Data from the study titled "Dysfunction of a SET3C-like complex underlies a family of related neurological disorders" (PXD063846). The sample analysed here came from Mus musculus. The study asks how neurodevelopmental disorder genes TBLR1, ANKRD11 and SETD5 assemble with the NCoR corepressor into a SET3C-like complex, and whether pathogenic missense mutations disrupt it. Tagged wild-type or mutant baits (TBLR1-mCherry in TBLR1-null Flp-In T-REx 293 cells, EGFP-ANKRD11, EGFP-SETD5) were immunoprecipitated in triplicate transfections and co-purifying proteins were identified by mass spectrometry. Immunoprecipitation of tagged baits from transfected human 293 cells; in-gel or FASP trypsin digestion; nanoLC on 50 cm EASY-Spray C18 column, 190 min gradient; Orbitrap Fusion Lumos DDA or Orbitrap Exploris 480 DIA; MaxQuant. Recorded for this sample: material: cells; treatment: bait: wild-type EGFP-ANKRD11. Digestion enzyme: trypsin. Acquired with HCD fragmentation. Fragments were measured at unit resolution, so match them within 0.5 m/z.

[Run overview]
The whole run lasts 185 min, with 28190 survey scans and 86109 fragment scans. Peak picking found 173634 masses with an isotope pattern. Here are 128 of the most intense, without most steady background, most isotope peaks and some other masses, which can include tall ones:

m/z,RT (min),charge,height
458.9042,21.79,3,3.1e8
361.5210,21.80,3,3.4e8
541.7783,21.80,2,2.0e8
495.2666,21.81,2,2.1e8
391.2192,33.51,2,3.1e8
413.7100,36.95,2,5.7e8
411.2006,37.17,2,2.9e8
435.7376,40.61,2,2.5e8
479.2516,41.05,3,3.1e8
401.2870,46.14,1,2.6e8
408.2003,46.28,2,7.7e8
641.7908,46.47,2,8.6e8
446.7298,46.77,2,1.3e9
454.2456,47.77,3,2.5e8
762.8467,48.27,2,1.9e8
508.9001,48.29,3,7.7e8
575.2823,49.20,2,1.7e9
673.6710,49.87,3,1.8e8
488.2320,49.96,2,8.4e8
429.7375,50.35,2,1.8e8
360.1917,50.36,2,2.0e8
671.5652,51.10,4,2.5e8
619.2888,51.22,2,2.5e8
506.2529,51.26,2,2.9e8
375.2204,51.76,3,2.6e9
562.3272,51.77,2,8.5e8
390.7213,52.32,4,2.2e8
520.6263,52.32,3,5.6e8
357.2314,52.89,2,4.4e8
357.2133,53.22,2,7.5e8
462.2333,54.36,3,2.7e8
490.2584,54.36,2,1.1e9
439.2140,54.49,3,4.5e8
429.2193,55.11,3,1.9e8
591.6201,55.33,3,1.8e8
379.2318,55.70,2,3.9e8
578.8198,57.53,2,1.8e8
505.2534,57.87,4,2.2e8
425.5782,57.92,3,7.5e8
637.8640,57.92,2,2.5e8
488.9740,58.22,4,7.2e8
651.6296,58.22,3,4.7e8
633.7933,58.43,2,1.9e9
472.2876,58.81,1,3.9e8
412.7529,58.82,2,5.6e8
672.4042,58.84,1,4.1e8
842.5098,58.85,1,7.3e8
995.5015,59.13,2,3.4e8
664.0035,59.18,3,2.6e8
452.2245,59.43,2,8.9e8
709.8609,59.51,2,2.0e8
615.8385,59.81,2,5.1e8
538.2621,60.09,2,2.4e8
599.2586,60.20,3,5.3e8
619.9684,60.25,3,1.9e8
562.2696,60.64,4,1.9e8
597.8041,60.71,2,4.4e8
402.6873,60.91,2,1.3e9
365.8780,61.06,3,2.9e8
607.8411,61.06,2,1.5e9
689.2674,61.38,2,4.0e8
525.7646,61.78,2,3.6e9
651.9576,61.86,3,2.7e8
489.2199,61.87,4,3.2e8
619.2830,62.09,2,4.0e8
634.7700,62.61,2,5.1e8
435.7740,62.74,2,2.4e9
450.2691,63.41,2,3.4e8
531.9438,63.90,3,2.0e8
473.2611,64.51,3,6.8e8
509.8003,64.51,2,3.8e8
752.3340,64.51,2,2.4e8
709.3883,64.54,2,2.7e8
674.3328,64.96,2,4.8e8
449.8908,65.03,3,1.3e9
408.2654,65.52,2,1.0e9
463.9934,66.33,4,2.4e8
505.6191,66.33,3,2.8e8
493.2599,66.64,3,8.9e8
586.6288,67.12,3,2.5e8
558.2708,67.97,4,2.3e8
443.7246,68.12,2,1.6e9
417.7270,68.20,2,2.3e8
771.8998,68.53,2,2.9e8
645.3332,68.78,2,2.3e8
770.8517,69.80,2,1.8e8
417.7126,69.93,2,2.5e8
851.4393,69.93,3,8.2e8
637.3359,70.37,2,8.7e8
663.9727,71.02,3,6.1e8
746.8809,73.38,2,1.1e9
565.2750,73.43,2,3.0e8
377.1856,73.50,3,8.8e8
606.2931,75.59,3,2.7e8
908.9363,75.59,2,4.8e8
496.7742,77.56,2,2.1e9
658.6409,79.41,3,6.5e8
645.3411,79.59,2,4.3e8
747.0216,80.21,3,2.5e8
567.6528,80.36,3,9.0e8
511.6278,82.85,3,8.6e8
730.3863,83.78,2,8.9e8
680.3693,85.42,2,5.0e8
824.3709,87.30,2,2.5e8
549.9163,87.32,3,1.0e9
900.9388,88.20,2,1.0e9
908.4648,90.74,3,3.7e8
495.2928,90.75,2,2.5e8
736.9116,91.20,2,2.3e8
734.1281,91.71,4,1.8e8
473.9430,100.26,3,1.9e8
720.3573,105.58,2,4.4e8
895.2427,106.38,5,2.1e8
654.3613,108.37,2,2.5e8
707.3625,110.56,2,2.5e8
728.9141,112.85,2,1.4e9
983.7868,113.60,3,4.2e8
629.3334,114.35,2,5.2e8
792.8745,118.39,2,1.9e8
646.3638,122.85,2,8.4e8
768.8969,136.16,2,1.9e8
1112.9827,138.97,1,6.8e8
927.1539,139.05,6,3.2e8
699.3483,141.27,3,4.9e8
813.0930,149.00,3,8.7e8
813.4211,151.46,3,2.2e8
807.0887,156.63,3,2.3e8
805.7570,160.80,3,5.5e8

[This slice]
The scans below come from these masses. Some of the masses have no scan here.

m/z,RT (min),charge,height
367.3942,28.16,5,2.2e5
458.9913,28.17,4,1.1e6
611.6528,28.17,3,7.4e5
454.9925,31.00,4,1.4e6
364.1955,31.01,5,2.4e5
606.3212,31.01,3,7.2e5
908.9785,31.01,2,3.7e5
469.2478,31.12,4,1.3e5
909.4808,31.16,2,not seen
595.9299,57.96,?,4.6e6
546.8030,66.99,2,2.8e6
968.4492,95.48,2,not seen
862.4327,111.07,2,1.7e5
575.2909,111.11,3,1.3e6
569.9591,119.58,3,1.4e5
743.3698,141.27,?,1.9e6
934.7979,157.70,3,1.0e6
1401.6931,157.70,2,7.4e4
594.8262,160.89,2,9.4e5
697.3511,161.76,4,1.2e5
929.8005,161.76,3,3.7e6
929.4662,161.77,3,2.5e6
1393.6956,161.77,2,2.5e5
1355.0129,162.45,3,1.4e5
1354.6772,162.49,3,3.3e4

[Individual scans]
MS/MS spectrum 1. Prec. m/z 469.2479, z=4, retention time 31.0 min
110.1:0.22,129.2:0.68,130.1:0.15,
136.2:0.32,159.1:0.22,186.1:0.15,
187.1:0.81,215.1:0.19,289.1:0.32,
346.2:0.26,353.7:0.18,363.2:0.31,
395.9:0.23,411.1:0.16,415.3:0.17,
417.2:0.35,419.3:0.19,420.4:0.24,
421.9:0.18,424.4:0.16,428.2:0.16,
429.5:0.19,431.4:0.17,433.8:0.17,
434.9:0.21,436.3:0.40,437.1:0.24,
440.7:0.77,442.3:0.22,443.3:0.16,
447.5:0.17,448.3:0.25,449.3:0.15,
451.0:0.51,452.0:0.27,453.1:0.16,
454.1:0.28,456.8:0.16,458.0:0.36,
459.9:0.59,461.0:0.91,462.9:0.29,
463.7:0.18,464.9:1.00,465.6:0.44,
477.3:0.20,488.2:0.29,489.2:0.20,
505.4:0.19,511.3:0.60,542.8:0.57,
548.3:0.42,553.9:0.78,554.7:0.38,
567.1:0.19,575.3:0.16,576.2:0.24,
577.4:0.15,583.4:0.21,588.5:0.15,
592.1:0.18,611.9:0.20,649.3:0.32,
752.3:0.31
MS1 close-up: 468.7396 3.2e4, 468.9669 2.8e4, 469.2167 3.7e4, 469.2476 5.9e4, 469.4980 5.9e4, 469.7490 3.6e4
Fragment annotation: H immonium = 110.1; y1-H2O+ = 129.2; a2+ = 187.1; b2+ = 215.1; b5++ = 289.1; y5++ = 363.2; b7++ = 395.9; y3-H2O+ = 442.3; precursor-H2O++++ = 464.9; y7++ = 477.3; y12+++ = 511.3; y8++ = 542.8; b10++ = 575.3; y4+ = 588.5; y10++ = 649.3
Top hit: DVKPHNVMIDHQQK(cam)K
Confidence: 65%

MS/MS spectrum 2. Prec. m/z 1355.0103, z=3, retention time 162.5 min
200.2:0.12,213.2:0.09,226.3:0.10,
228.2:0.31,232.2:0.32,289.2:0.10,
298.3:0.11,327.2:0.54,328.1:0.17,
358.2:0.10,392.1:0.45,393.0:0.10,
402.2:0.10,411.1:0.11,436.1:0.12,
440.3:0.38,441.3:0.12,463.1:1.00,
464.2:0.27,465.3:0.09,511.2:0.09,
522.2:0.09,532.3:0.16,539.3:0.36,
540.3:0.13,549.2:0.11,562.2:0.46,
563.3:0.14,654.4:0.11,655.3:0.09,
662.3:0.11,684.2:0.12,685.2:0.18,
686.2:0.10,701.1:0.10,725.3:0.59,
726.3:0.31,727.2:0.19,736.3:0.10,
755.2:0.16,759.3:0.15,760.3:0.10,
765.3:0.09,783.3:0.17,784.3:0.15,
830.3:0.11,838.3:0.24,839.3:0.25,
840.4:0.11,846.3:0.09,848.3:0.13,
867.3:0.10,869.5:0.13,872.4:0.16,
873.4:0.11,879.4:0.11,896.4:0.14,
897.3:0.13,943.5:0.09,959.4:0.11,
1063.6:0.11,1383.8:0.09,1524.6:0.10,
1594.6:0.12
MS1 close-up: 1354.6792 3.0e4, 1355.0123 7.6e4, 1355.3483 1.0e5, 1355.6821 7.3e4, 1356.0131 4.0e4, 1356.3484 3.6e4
Fragment annotation: b2+ = 228.2; y2+ or y4++ = 232.2; b3+ = 327.2; y3+ = 392.1; y3+ M+1 = 393.0; b4+ = 440.3; b4+ M+1 = 441.3; y4+ = 463.1; y4+ M+1 = 464.2; y9++ = 532.3; b5+ = 539.3; b5+ M+1 = 540.3; y5+ = 562.2; y5+ M+1 = 563.3; b6+ = 654.4; y6+ = 725.3; y6+ M+1 = 726.3; b7-H2O+ = 765.3; b7+ = 783.3; y7+ = 838.3; b8-NH3+ = 879.4; b8+ = 896.4; y9+ = 1063.6
Top hit: NLVLVDELDSLSPILFC(cam)QIADLANEDTPQLYVAC(cam)GR selected as M+1
Confidence: 55%
Alternative assignments: NLVLVDELDSLSPILFC(cam)QIADLAN(deam)EDTPQLYVAC(cam)GR (25%)

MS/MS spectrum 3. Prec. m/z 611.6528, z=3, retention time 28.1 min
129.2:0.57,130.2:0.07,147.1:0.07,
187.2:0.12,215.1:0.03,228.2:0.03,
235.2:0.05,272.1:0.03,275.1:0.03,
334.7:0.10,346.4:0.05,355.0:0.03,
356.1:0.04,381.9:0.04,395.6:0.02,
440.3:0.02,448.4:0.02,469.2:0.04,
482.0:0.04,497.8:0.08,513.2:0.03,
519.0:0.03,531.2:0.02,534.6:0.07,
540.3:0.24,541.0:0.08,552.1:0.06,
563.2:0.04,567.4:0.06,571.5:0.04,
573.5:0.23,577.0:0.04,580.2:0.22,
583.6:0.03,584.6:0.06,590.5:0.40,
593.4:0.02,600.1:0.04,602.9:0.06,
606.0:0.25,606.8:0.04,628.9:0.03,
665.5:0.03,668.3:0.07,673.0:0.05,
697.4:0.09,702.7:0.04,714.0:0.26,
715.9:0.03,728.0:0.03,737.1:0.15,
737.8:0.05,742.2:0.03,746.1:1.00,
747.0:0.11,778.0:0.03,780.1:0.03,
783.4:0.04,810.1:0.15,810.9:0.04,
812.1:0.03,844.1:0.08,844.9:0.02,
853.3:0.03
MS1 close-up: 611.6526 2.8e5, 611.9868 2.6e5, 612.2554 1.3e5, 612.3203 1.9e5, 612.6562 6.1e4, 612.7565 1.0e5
Fragment annotation: y1-H2O+ = 129.2; y1+ = 147.1; a2+ = 187.2; b2+ = 215.1; y2+ = 275.1; y5++ = 334.7; b4+ = 440.3; y13+++ = 540.3; y14+++ = 573.5; precursor-H2O+++ = 606.0; y10++ = 628.9; y5+ = 668.3; y11++ = 697.4; y12-H2O++ = 737.1; y12++ = 746.1; y6+ = 783.4; y13++ = 810.1
Top hit: DVKPHNVM(ox)IDHQQKK
Confidence: 99%

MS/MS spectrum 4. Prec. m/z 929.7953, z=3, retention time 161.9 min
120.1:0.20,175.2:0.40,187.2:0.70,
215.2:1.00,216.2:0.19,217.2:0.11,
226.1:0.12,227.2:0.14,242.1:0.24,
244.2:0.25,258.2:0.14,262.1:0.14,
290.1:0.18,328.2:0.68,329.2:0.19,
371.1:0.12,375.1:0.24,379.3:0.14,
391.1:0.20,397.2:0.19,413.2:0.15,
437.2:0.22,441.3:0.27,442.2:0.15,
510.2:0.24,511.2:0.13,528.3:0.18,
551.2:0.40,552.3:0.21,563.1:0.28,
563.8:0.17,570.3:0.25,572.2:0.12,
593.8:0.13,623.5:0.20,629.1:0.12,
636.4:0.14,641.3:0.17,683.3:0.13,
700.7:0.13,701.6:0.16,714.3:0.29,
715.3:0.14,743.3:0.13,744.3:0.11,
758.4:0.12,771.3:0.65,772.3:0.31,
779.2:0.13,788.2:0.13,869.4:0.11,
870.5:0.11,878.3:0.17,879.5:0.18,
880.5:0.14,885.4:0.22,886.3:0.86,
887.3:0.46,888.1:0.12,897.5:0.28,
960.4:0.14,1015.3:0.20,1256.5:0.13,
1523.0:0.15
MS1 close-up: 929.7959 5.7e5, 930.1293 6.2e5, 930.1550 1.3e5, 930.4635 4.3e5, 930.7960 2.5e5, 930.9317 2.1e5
Fragment annotation: F immonium = 120.1; y1+ = 175.2; a2+ = 187.2; b2+ = 215.2; y2+ = 290.1; b3+ = 328.2; y3+ = 437.2; b4+ = 441.3; b5-H2O+ = 510.2; b5+ = 528.3; y4+ = 551.2; y9++ = 572.2; b6-H2O+ = 623.5; b11++ = 636.4; b6+ = 641.3; y5+ = 714.3; y5+ M+1 = 715.3; y6+ = 771.3; y6+ M+1 = 772.3; b8-H2O+ = 879.5; y7+ = 886.3; y7+ M+1 = 887.3; b8+ = 897.5; y8+ = 1015.3; y10+ = 1256.5
Top hit: TLILSLQQLFNEMIQEN(deam)GYNFDR
Confidence: 90%
Alternative assignments: TLILSLQQLFNEMIQENGYN(deam)FDR (5%)

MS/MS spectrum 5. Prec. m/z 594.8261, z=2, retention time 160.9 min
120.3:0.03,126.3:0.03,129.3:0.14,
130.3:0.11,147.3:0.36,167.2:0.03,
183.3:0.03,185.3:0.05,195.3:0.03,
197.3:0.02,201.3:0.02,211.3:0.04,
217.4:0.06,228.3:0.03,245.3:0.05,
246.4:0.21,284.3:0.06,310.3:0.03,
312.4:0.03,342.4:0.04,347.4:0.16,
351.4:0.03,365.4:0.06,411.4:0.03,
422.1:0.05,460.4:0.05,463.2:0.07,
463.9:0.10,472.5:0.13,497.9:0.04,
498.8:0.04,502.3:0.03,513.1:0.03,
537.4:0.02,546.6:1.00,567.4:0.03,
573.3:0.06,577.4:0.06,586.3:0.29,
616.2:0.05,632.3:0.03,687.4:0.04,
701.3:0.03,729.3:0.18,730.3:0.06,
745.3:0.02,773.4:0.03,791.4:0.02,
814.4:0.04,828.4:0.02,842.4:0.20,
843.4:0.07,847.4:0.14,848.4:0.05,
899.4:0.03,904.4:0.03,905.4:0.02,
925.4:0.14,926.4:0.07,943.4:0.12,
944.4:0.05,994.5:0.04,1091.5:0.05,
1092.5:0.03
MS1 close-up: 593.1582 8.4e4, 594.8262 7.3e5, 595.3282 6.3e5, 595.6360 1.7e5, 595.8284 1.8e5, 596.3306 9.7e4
Fragment annotation: y1+ = 147.3; a2+ = 167.2; y2+ = 246.4; y3+ = 347.4; y4+ = 460.4; b4+ = 502.3; y9++ = 546.6; y5+ = 573.3; b5+ = 616.2; y6+ = 687.4; b6+ = 729.3; b6+ M+1 = 730.3; b7+ = 842.4; b7+ M+1 = 843.4; y7+ = 847.4; y7+ M+1 = 848.4; b8-H2O+ = 925.4; b8+ = 943.4; b8+ M+1 = 944.4; y8+ = 994.5; y9+ = 1091.5; y9+ M+1 = 1092.5
Top hit: PPFC(cam)NLLTVK
Confidence: 99%

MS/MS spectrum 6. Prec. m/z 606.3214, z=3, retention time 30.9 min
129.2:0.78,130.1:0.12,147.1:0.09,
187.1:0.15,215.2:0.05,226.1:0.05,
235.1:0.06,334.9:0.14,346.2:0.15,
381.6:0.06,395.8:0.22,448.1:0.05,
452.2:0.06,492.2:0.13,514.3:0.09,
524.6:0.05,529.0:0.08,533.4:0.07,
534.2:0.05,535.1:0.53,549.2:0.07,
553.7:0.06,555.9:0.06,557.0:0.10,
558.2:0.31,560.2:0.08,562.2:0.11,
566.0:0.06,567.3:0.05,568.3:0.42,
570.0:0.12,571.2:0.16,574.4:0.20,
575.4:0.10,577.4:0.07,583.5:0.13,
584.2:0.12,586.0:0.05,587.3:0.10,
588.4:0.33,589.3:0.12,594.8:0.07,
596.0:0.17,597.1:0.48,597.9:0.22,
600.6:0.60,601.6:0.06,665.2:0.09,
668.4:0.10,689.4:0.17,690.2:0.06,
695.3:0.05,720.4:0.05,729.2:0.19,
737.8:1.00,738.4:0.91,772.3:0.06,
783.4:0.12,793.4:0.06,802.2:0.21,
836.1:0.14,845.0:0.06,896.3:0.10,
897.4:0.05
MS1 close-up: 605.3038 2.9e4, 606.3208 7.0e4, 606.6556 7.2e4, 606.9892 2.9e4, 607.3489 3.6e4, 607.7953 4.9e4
Against scan 3, the neutral mass is about 15.99 Da lighter. The peaks in common include scan 3's b2+, y1+, y5+, y5++ and y6+. Shifted by that mass, divided by the ion's charge: scan 3's y11++ to 689.4, y12++ to 737.8, y13++ to 802.2, y13+++ to 535.1, y14+++ to 568.3.
Fragment annotation: y1-H2O+ = 129.2; y1+ = 147.1; a2+ = 187.1; b2+ = 215.2; y5++ = 334.9; b6++ = 346.2; b7++ = 395.8; y8++ or y4-NH3+ = 514.3; y13+++ = 535.1; b5-NH3+ = 560.2; y14+++ = 568.3; b5+ = 577.4; precursor-H2O+++ = 600.6; y5+ = 668.4; y11++ = 689.4; y12++ = 737.8; y6+ = 783.4; y13++ = 802.2; b14++ = 836.1
Top hit: DVKPHNVMIDHQQKK
Confidence: 99%

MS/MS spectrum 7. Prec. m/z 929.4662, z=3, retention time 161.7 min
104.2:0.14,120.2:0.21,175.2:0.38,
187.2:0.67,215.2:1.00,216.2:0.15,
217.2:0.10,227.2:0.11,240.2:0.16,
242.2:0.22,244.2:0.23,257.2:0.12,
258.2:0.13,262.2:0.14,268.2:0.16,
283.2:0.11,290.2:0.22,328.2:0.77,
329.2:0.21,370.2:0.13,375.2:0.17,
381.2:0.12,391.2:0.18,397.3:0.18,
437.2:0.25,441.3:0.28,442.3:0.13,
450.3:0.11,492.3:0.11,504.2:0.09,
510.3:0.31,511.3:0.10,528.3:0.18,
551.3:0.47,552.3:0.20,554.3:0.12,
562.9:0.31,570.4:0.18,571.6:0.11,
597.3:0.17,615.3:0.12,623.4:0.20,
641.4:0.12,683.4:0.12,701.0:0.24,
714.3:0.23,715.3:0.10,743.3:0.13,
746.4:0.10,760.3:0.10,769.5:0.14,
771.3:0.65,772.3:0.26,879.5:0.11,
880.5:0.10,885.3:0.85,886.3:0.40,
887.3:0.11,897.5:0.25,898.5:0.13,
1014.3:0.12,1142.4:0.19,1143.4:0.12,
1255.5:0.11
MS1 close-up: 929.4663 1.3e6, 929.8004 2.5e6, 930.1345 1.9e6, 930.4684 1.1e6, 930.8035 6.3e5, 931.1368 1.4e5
Relative to scan 4, the neutral mass is about 0.99 Da lighter. Recurring here: that scan's b6+, b8+, y1+, y2+, y3+, y4+, y5+ and y6+.
Fragment annotation: M immonium = 104.2; y1+ = 175.2; a2+ = 187.2; b2+ = 215.2; y2+ = 290.2; b3+ = 328.2; y3+ = 437.2; b4+ = 441.3; b5-H2O+ = 510.3; b5-H2O+ M+1 = 511.3; b5+ = 528.3; y4+ = 551.3; y4+ M+1 = 552.3; b6-H2O+ = 623.4; b6+ = 641.4; b12++ = 701.0; y5+ = 714.3; y5+ M+1 = 715.3; b7+ = 769.5; y6+ = 771.3; y6+ M+1 = 772.3; b8-H2O+ = 879.5; y7+ = 885.3; y7+ M+1 = 886.3; b8+ = 897.5; b8+ M+1 = 898.5; y8+ = 1014.3; y9+ = 1142.4; y9+ M+1 = 1143.4; y10+ = 1255.5
Top hit: TLILSLQQLFNEMIQENGYNFDR
Confidence: 99%

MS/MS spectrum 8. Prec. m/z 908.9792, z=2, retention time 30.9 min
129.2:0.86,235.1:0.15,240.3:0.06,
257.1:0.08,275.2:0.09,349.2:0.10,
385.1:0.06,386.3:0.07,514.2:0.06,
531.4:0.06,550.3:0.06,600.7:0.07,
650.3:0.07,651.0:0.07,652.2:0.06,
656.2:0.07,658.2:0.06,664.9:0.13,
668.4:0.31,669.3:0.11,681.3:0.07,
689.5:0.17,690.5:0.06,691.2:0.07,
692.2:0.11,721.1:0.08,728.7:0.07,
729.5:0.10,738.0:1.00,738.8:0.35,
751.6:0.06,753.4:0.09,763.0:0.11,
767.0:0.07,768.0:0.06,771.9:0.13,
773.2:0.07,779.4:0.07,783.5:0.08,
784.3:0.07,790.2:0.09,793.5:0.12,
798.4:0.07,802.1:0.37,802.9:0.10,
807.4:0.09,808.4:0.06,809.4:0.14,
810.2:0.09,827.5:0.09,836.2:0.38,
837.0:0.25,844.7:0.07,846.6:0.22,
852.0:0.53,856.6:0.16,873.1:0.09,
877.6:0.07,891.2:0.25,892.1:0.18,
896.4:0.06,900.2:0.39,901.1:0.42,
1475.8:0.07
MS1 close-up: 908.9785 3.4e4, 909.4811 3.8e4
Same neutral mass as scan 6, at another charge and at about the same time. The peaks in common include that scan's b14++, y5+, y6+, y11++, y12++ and y13++.
Fragment annotation: y1-H2O+ = 129.2; y2-H2O+ = 257.1; y2+ = 275.2; y3-H2O+ = 385.1; y3-NH3+ = 386.3; y4+ = 531.4; y5-H2O+ = 650.3; y5+ = 668.4; y5+ M+1 = 669.3; y11++ = 689.5; b6+ = 691.2; y12++ = 738.0; b13++ = 771.9; y6+ = 783.5; b7+ = 790.2; y13++ = 802.1; b14++ = 836.2; y7+ = 896.4; precursor-H2O++ = 900.2
Top hit: DVKPHNVMIDHQQKK
Confidence: 99%

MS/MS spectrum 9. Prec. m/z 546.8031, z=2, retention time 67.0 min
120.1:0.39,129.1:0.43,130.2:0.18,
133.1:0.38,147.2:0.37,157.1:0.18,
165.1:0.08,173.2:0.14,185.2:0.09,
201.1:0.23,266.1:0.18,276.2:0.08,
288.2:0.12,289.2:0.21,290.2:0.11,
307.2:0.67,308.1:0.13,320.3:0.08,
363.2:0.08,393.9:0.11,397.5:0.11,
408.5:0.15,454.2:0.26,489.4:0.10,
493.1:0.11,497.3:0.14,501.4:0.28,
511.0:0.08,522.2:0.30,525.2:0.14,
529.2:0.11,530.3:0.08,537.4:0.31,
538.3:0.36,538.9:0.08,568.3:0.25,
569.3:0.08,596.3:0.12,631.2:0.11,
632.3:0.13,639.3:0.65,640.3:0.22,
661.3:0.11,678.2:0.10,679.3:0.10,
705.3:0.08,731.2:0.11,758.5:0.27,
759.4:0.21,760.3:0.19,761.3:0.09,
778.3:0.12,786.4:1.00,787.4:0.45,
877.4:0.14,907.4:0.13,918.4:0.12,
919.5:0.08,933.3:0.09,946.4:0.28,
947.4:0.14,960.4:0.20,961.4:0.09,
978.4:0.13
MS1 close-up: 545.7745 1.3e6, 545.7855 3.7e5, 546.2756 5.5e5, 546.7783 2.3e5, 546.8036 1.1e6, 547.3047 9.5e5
Fragment annotation: F immonium = 120.1; a1+ = 129.1; y1+ = 147.2; y2-H2O+ = 289.2; y2+ = 307.2; y3+ = 454.2; b4+ = 497.3; y4+ = 525.2; precursor-H2O++ = 537.4; b5+ = 568.3; b5+ M+1 = 569.3; y5+ = 596.3; b6+ = 639.3; b6+ M+1 = 640.3; a7+ = 758.5; b7+ = 786.4; b7+ M+1 = 787.4; b8+ = 946.4; b8+ M+1 = 947.4
Top hit: RNLLAAFC(cam)K
Confidence: 99%

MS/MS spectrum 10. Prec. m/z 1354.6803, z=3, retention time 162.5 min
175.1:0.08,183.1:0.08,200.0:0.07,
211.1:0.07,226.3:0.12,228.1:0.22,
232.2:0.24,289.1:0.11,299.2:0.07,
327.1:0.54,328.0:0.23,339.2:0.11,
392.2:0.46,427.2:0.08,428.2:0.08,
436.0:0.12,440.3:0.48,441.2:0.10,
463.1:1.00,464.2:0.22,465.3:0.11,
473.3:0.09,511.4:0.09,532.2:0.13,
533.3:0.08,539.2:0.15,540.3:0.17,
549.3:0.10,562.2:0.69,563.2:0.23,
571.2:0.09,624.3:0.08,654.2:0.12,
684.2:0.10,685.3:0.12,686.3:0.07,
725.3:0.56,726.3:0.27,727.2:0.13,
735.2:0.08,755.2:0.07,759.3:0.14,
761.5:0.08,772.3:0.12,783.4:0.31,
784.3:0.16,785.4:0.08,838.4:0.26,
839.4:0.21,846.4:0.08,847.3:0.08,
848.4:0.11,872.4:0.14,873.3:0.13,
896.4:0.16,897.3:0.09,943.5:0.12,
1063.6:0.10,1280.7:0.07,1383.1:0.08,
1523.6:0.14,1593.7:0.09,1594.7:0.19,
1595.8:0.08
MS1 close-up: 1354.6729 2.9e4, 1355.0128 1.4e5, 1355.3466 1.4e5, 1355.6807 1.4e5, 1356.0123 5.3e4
Fragment annotation: y1+ = 175.1; a2+ = 200.0; b2-NH3+ = 211.1; b2+ = 228.1; y2+ or y4++ = 232.2; a3+ = 299.2; b3+ = 327.1; y3+ = 392.2; b4+ = 440.3; b4+ M+1 = 441.2; y4+ = 463.1; y4+ M+1 = 464.2; y9++ = 532.2; b5+ = 539.2; y5+ = 562.2; y5+ M+1 = 563.2; b6+ = 654.2; y6+ = 725.3; y6+ M+1 = 726.3; b7+ = 783.4; b7+ M+1 = 784.3; y7+ = 838.4; b8+ = 896.4; b8+ M+1 = 897.3; y9+ = 1063.6; b12-H2O+ = 1280.7; y14+ = 1593.7
Top hit: NLVLVDELDSLSPILFC(cam)QIADLANEDTPQLYVAC(cam)GR
Confidence: 99%

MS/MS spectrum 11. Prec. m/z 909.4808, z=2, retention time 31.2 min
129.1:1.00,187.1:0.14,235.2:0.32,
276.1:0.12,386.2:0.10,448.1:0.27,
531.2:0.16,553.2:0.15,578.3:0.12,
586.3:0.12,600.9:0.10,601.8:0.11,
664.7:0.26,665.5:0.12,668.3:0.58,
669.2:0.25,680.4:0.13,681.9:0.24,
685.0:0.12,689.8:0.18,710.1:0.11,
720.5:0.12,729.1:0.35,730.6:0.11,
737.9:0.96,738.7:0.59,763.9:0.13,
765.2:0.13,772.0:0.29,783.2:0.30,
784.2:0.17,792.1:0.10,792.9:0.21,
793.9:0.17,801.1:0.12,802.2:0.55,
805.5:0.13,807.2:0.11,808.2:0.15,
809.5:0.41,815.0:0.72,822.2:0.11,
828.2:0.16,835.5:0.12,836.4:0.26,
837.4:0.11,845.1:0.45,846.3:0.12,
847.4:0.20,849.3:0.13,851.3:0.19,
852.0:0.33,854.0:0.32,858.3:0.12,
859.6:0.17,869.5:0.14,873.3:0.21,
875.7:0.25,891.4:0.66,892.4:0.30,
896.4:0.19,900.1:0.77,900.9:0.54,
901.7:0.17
Fragment annotation: y1-H2O+ = 129.1; a2+ = 187.1; y3-NH3+ = 386.2; y4+ = 531.2; y5+ = 668.3; y5+ M+1 = 669.2; y12++ = 737.9; y6+ = 783.2; y6+ M+1 = 784.2; y13++ = 802.2; y7+ = 896.4; precursor-H2O++ = 900.1
Top hit: DVKPHNVMIDHQQKK selected as M+1
Confidence: 99%

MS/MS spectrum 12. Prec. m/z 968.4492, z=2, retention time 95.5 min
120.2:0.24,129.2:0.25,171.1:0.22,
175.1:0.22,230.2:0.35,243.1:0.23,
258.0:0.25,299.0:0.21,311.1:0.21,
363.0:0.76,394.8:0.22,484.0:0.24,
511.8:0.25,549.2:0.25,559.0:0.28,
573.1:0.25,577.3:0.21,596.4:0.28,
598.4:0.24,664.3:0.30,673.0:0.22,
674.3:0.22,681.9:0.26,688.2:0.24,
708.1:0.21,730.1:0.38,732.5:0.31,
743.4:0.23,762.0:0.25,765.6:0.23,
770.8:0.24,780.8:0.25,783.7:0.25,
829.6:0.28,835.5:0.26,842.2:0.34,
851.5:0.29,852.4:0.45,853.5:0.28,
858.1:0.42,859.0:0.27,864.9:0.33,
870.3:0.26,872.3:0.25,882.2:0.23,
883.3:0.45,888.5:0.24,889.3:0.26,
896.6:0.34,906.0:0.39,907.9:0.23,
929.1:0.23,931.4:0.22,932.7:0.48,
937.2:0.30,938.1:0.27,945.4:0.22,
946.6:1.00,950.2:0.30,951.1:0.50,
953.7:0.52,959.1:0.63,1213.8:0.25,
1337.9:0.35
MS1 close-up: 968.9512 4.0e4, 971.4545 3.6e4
Fragment annotation: no ion series assigned
Top hit: unknown

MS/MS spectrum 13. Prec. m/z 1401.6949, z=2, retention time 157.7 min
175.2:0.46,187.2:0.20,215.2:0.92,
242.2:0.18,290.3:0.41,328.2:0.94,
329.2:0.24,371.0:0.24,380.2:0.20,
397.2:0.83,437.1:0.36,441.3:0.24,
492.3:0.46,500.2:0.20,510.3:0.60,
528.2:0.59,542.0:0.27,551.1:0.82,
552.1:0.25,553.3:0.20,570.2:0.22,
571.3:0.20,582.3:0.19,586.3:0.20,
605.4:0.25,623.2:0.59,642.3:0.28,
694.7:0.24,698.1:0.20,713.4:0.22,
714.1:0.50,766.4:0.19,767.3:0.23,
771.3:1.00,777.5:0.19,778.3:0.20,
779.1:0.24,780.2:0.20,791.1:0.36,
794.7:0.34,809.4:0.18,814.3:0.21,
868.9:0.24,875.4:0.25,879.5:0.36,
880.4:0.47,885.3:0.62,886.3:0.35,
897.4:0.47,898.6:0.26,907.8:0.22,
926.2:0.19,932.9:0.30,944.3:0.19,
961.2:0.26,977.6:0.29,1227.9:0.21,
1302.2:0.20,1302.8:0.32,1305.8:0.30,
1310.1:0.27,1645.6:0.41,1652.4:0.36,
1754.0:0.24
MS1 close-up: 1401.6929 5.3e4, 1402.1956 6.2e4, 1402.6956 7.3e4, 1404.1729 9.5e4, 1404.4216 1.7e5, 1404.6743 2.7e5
Compared with scan 7, the neutral mass is about 16.00 Da heavier. The peaks in common include that scan's b8+, y1+, y2+, y3+, y4+, y5+, y6+ and y7+.
Fragment annotation: y1+ = 175.2; a2+ = 187.2; b2+ = 215.2; y2+ = 290.3; b3+ = 328.2; y3+ = 437.1; b4+ = 441.3; b5-H2O+ = 510.3; b5+ = 528.2; y4+ = 551.1; y4+ M+1 = 552.1; y5+ = 714.1; y12++ = 766.4; y6+ = 771.3; y13-H2O++ = 814.3; b8-H2O+ = 879.5; b8-NH3+ = 880.4; y7+ = 885.3; y7+ M+1 = 886.3; b8+ = 897.4; y13+ = 1645.6
Top hit: TLILSLQQLFNEM(ox)IQENGYNFDR
Confidence: 99%

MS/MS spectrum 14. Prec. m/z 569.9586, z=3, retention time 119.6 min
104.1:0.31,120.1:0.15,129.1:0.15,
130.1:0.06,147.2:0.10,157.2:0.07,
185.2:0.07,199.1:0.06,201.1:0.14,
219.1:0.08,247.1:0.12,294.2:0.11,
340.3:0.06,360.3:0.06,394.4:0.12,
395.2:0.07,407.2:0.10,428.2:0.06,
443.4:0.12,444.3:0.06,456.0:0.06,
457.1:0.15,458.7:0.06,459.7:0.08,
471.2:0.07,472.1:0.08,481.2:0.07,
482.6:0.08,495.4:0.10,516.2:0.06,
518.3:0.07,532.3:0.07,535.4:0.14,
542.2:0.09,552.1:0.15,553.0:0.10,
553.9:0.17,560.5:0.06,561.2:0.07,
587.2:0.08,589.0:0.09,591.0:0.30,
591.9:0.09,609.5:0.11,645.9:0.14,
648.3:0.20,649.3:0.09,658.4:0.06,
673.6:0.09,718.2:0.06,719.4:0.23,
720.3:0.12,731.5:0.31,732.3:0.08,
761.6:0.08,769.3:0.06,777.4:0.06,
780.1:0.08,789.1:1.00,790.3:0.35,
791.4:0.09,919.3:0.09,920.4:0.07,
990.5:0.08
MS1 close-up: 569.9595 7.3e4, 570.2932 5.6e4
Fragment annotation: M immonium = 104.1; F immonium = 120.1; y1-H2O+ = 129.1; y1+ = 147.2; a2+ = 219.1; b2+ = 247.1; y2+ = 294.2; y3+ = 407.2; b8++ = 459.7; b9++ = 495.4; y4-NH3+ = 518.3; y4+ = 535.4; b11++ = 587.2; y11++ = 609.5; y5+ = 648.3; y5+ M+1 = 649.3; b6+ = 718.2; y6+ = 719.4; y6+ M+1 = 720.3; y13++ = 731.5; y14-H2O++ = 780.1; y14++ = 789.1; y8+ = 919.3; y9+ = 990.5
Top hit: MDDEKVAEAALQIFK
Confidence: 99%

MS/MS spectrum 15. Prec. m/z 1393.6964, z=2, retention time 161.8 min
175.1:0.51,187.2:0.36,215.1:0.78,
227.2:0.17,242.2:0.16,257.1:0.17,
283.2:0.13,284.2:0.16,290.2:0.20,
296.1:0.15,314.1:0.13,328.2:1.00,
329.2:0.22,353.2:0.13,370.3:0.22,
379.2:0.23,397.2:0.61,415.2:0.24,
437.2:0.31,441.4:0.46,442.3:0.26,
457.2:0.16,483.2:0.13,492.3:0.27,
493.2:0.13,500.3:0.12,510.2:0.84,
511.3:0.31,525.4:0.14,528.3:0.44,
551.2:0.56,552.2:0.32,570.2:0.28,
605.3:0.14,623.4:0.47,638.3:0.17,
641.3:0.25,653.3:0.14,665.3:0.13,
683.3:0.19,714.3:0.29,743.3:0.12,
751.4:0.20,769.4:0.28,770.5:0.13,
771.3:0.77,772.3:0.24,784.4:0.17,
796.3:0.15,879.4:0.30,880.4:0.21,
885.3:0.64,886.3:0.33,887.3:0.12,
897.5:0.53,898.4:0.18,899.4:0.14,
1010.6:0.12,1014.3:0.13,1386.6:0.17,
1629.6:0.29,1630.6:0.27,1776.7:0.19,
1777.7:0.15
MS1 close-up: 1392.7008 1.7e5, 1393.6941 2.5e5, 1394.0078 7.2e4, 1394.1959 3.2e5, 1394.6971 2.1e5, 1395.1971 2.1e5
Same neutral mass as scan 7, in a different charge state and at about the same time. Recurring here: that scan's y1+, y2+, y3+, y4+, y5+, y6+, y7+ and y8+.
Fragment annotation: y1+ = 175.1; a2+ = 187.2; b2+ = 215.1; y2+ = 290.2; b3+ = 328.2; y3+ = 437.2; b4+ = 441.4; a5+ = 500.3; b5-H2O+ = 510.2; b5-H2O+ M+1 = 511.3; b5+ = 528.3; y4+ = 551.2; b6-H2O+ = 623.4; b6+ = 641.3; y5+ = 714.3; b7-H2O+ = 751.4; b7+ = 769.4; b7+ M+1 = 770.5; y6+ = 771.3; y6+ M+1 = 772.3; b8-H2O+ = 879.4; b8-H2O+ M+1 = 880.4; y7+ = 885.3; y7+ M+1 = 886.3; b8+ = 897.5; b8+ M+1 = 898.4; b9+ = 1010.6; y8+ = 1014.3; y11+ = 1386.6; y13+ = 1629.6; y13+ M+1 = 1630.6; y14+ = 1776.7; y14+ M+1 = 1777.7
Top hit: TLILSLQQLFNEMIQENGYNFDR
Confidence: 99%

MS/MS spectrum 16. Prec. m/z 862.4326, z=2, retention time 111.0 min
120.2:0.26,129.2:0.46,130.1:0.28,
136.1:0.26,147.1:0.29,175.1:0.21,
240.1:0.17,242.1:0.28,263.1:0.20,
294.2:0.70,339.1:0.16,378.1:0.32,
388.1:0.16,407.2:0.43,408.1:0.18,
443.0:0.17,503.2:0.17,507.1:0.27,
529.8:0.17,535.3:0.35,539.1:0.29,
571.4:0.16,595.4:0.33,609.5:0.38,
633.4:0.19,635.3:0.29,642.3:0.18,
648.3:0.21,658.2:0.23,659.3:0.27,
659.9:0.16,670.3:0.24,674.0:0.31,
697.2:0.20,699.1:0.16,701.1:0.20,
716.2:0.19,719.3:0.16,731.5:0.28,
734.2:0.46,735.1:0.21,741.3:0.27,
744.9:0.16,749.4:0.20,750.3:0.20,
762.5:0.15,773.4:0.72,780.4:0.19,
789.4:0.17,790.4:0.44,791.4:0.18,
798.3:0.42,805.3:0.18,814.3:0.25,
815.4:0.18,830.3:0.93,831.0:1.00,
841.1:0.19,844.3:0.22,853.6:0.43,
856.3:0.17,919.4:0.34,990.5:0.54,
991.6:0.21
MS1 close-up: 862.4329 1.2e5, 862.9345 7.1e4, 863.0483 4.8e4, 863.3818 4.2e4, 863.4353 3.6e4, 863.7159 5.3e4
Against scan 14, this peptide measures about 16.00 Da heavier. Recurring here: scan 14's y3+, y4+, y5+, y6+, y8+, y9+, y11++ and y13++. Shifted by that mass, divided by the ion's charge: scan 14's b2+ to 263.1, b6+ to 734.2, b11++ to 595.4.
Fragment annotation: y1-H2O+ = 129.2; y1+ = 147.1; b2+ = 263.1; y2+ = 294.2; b3+ = 378.1; y3+ = 407.2; b4+ = 507.1; y4+ = 535.3; b11++ = 595.4; y11++ = 609.5; b5+ = 635.3; y5+ = 648.3; y12++ = 674.0; b6-H2O+ = 716.2; y6+ = 719.3; y13++ = 731.5; b6+ = 734.2; b6+ M+1 = 735.1; b14++ or y14++ = 789.4; y7+ = 790.4; y7+ M+1 = 791.4; b7+ = 805.3; precursor-H2O++ = 853.6; y8+ = 919.4; y9+ = 990.5; y9+ M+1 = 991.6
Top hit: M(ox)DDEKVAEAALQIFK
Confidence: 99%

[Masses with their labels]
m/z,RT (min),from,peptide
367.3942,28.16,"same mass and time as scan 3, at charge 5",DVKPHNVM(ox)IDHQQKK
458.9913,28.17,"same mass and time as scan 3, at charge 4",DVKPHNVM(ox)IDHQQKK
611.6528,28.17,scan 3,DVKPHNVM(ox)IDHQQKK
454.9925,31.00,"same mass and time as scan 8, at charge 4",DVKPHNVMIDHQQKK
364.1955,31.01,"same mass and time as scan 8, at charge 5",DVKPHNVMIDHQQKK
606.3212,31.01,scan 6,DVKPHNVMIDHQQKK
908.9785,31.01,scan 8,DVKPHNVMIDHQQKK
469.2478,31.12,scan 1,DVKPHNVMIDHQQK(cam)K (uncertain)
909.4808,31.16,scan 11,DVKPHNVMIDHQQKK selected as M+1
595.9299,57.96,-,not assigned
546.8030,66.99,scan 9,RNLLAAFC(cam)K
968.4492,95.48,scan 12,not assigned
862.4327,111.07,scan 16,M(ox)DDEKVAEAALQIFK
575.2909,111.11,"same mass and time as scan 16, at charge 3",M(ox)DDEKVAEAALQIFK
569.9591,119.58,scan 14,MDDEKVAEAALQIFK
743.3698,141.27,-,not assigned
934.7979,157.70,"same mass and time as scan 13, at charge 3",TLILSLQQLFNEM(ox)IQENGYNFDR
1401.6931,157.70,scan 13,TLILSLQQLFNEM(ox)IQENGYNFDR
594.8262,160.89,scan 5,PPFC(cam)NLLTVK
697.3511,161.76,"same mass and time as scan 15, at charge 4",TLILSLQQLFNEMIQENGYNFDR
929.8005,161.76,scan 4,TLILSLQQLFNEMIQEN(deam)GYNFDR (site uncertain)
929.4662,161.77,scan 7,TLILSLQQLFNEMIQENGYNFDR
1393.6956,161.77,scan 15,TLILSLQQLFNEMIQENGYNFDR
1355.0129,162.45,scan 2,NLVLVDELDSLSPILFC(cam)QIADLANEDTPQLYVAC(cam)GR selected as M+1 (uncertain)
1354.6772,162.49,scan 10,NLVLVDELDSLSPILFC(cam)QIADLANEDTPQLYVAC(cam)GR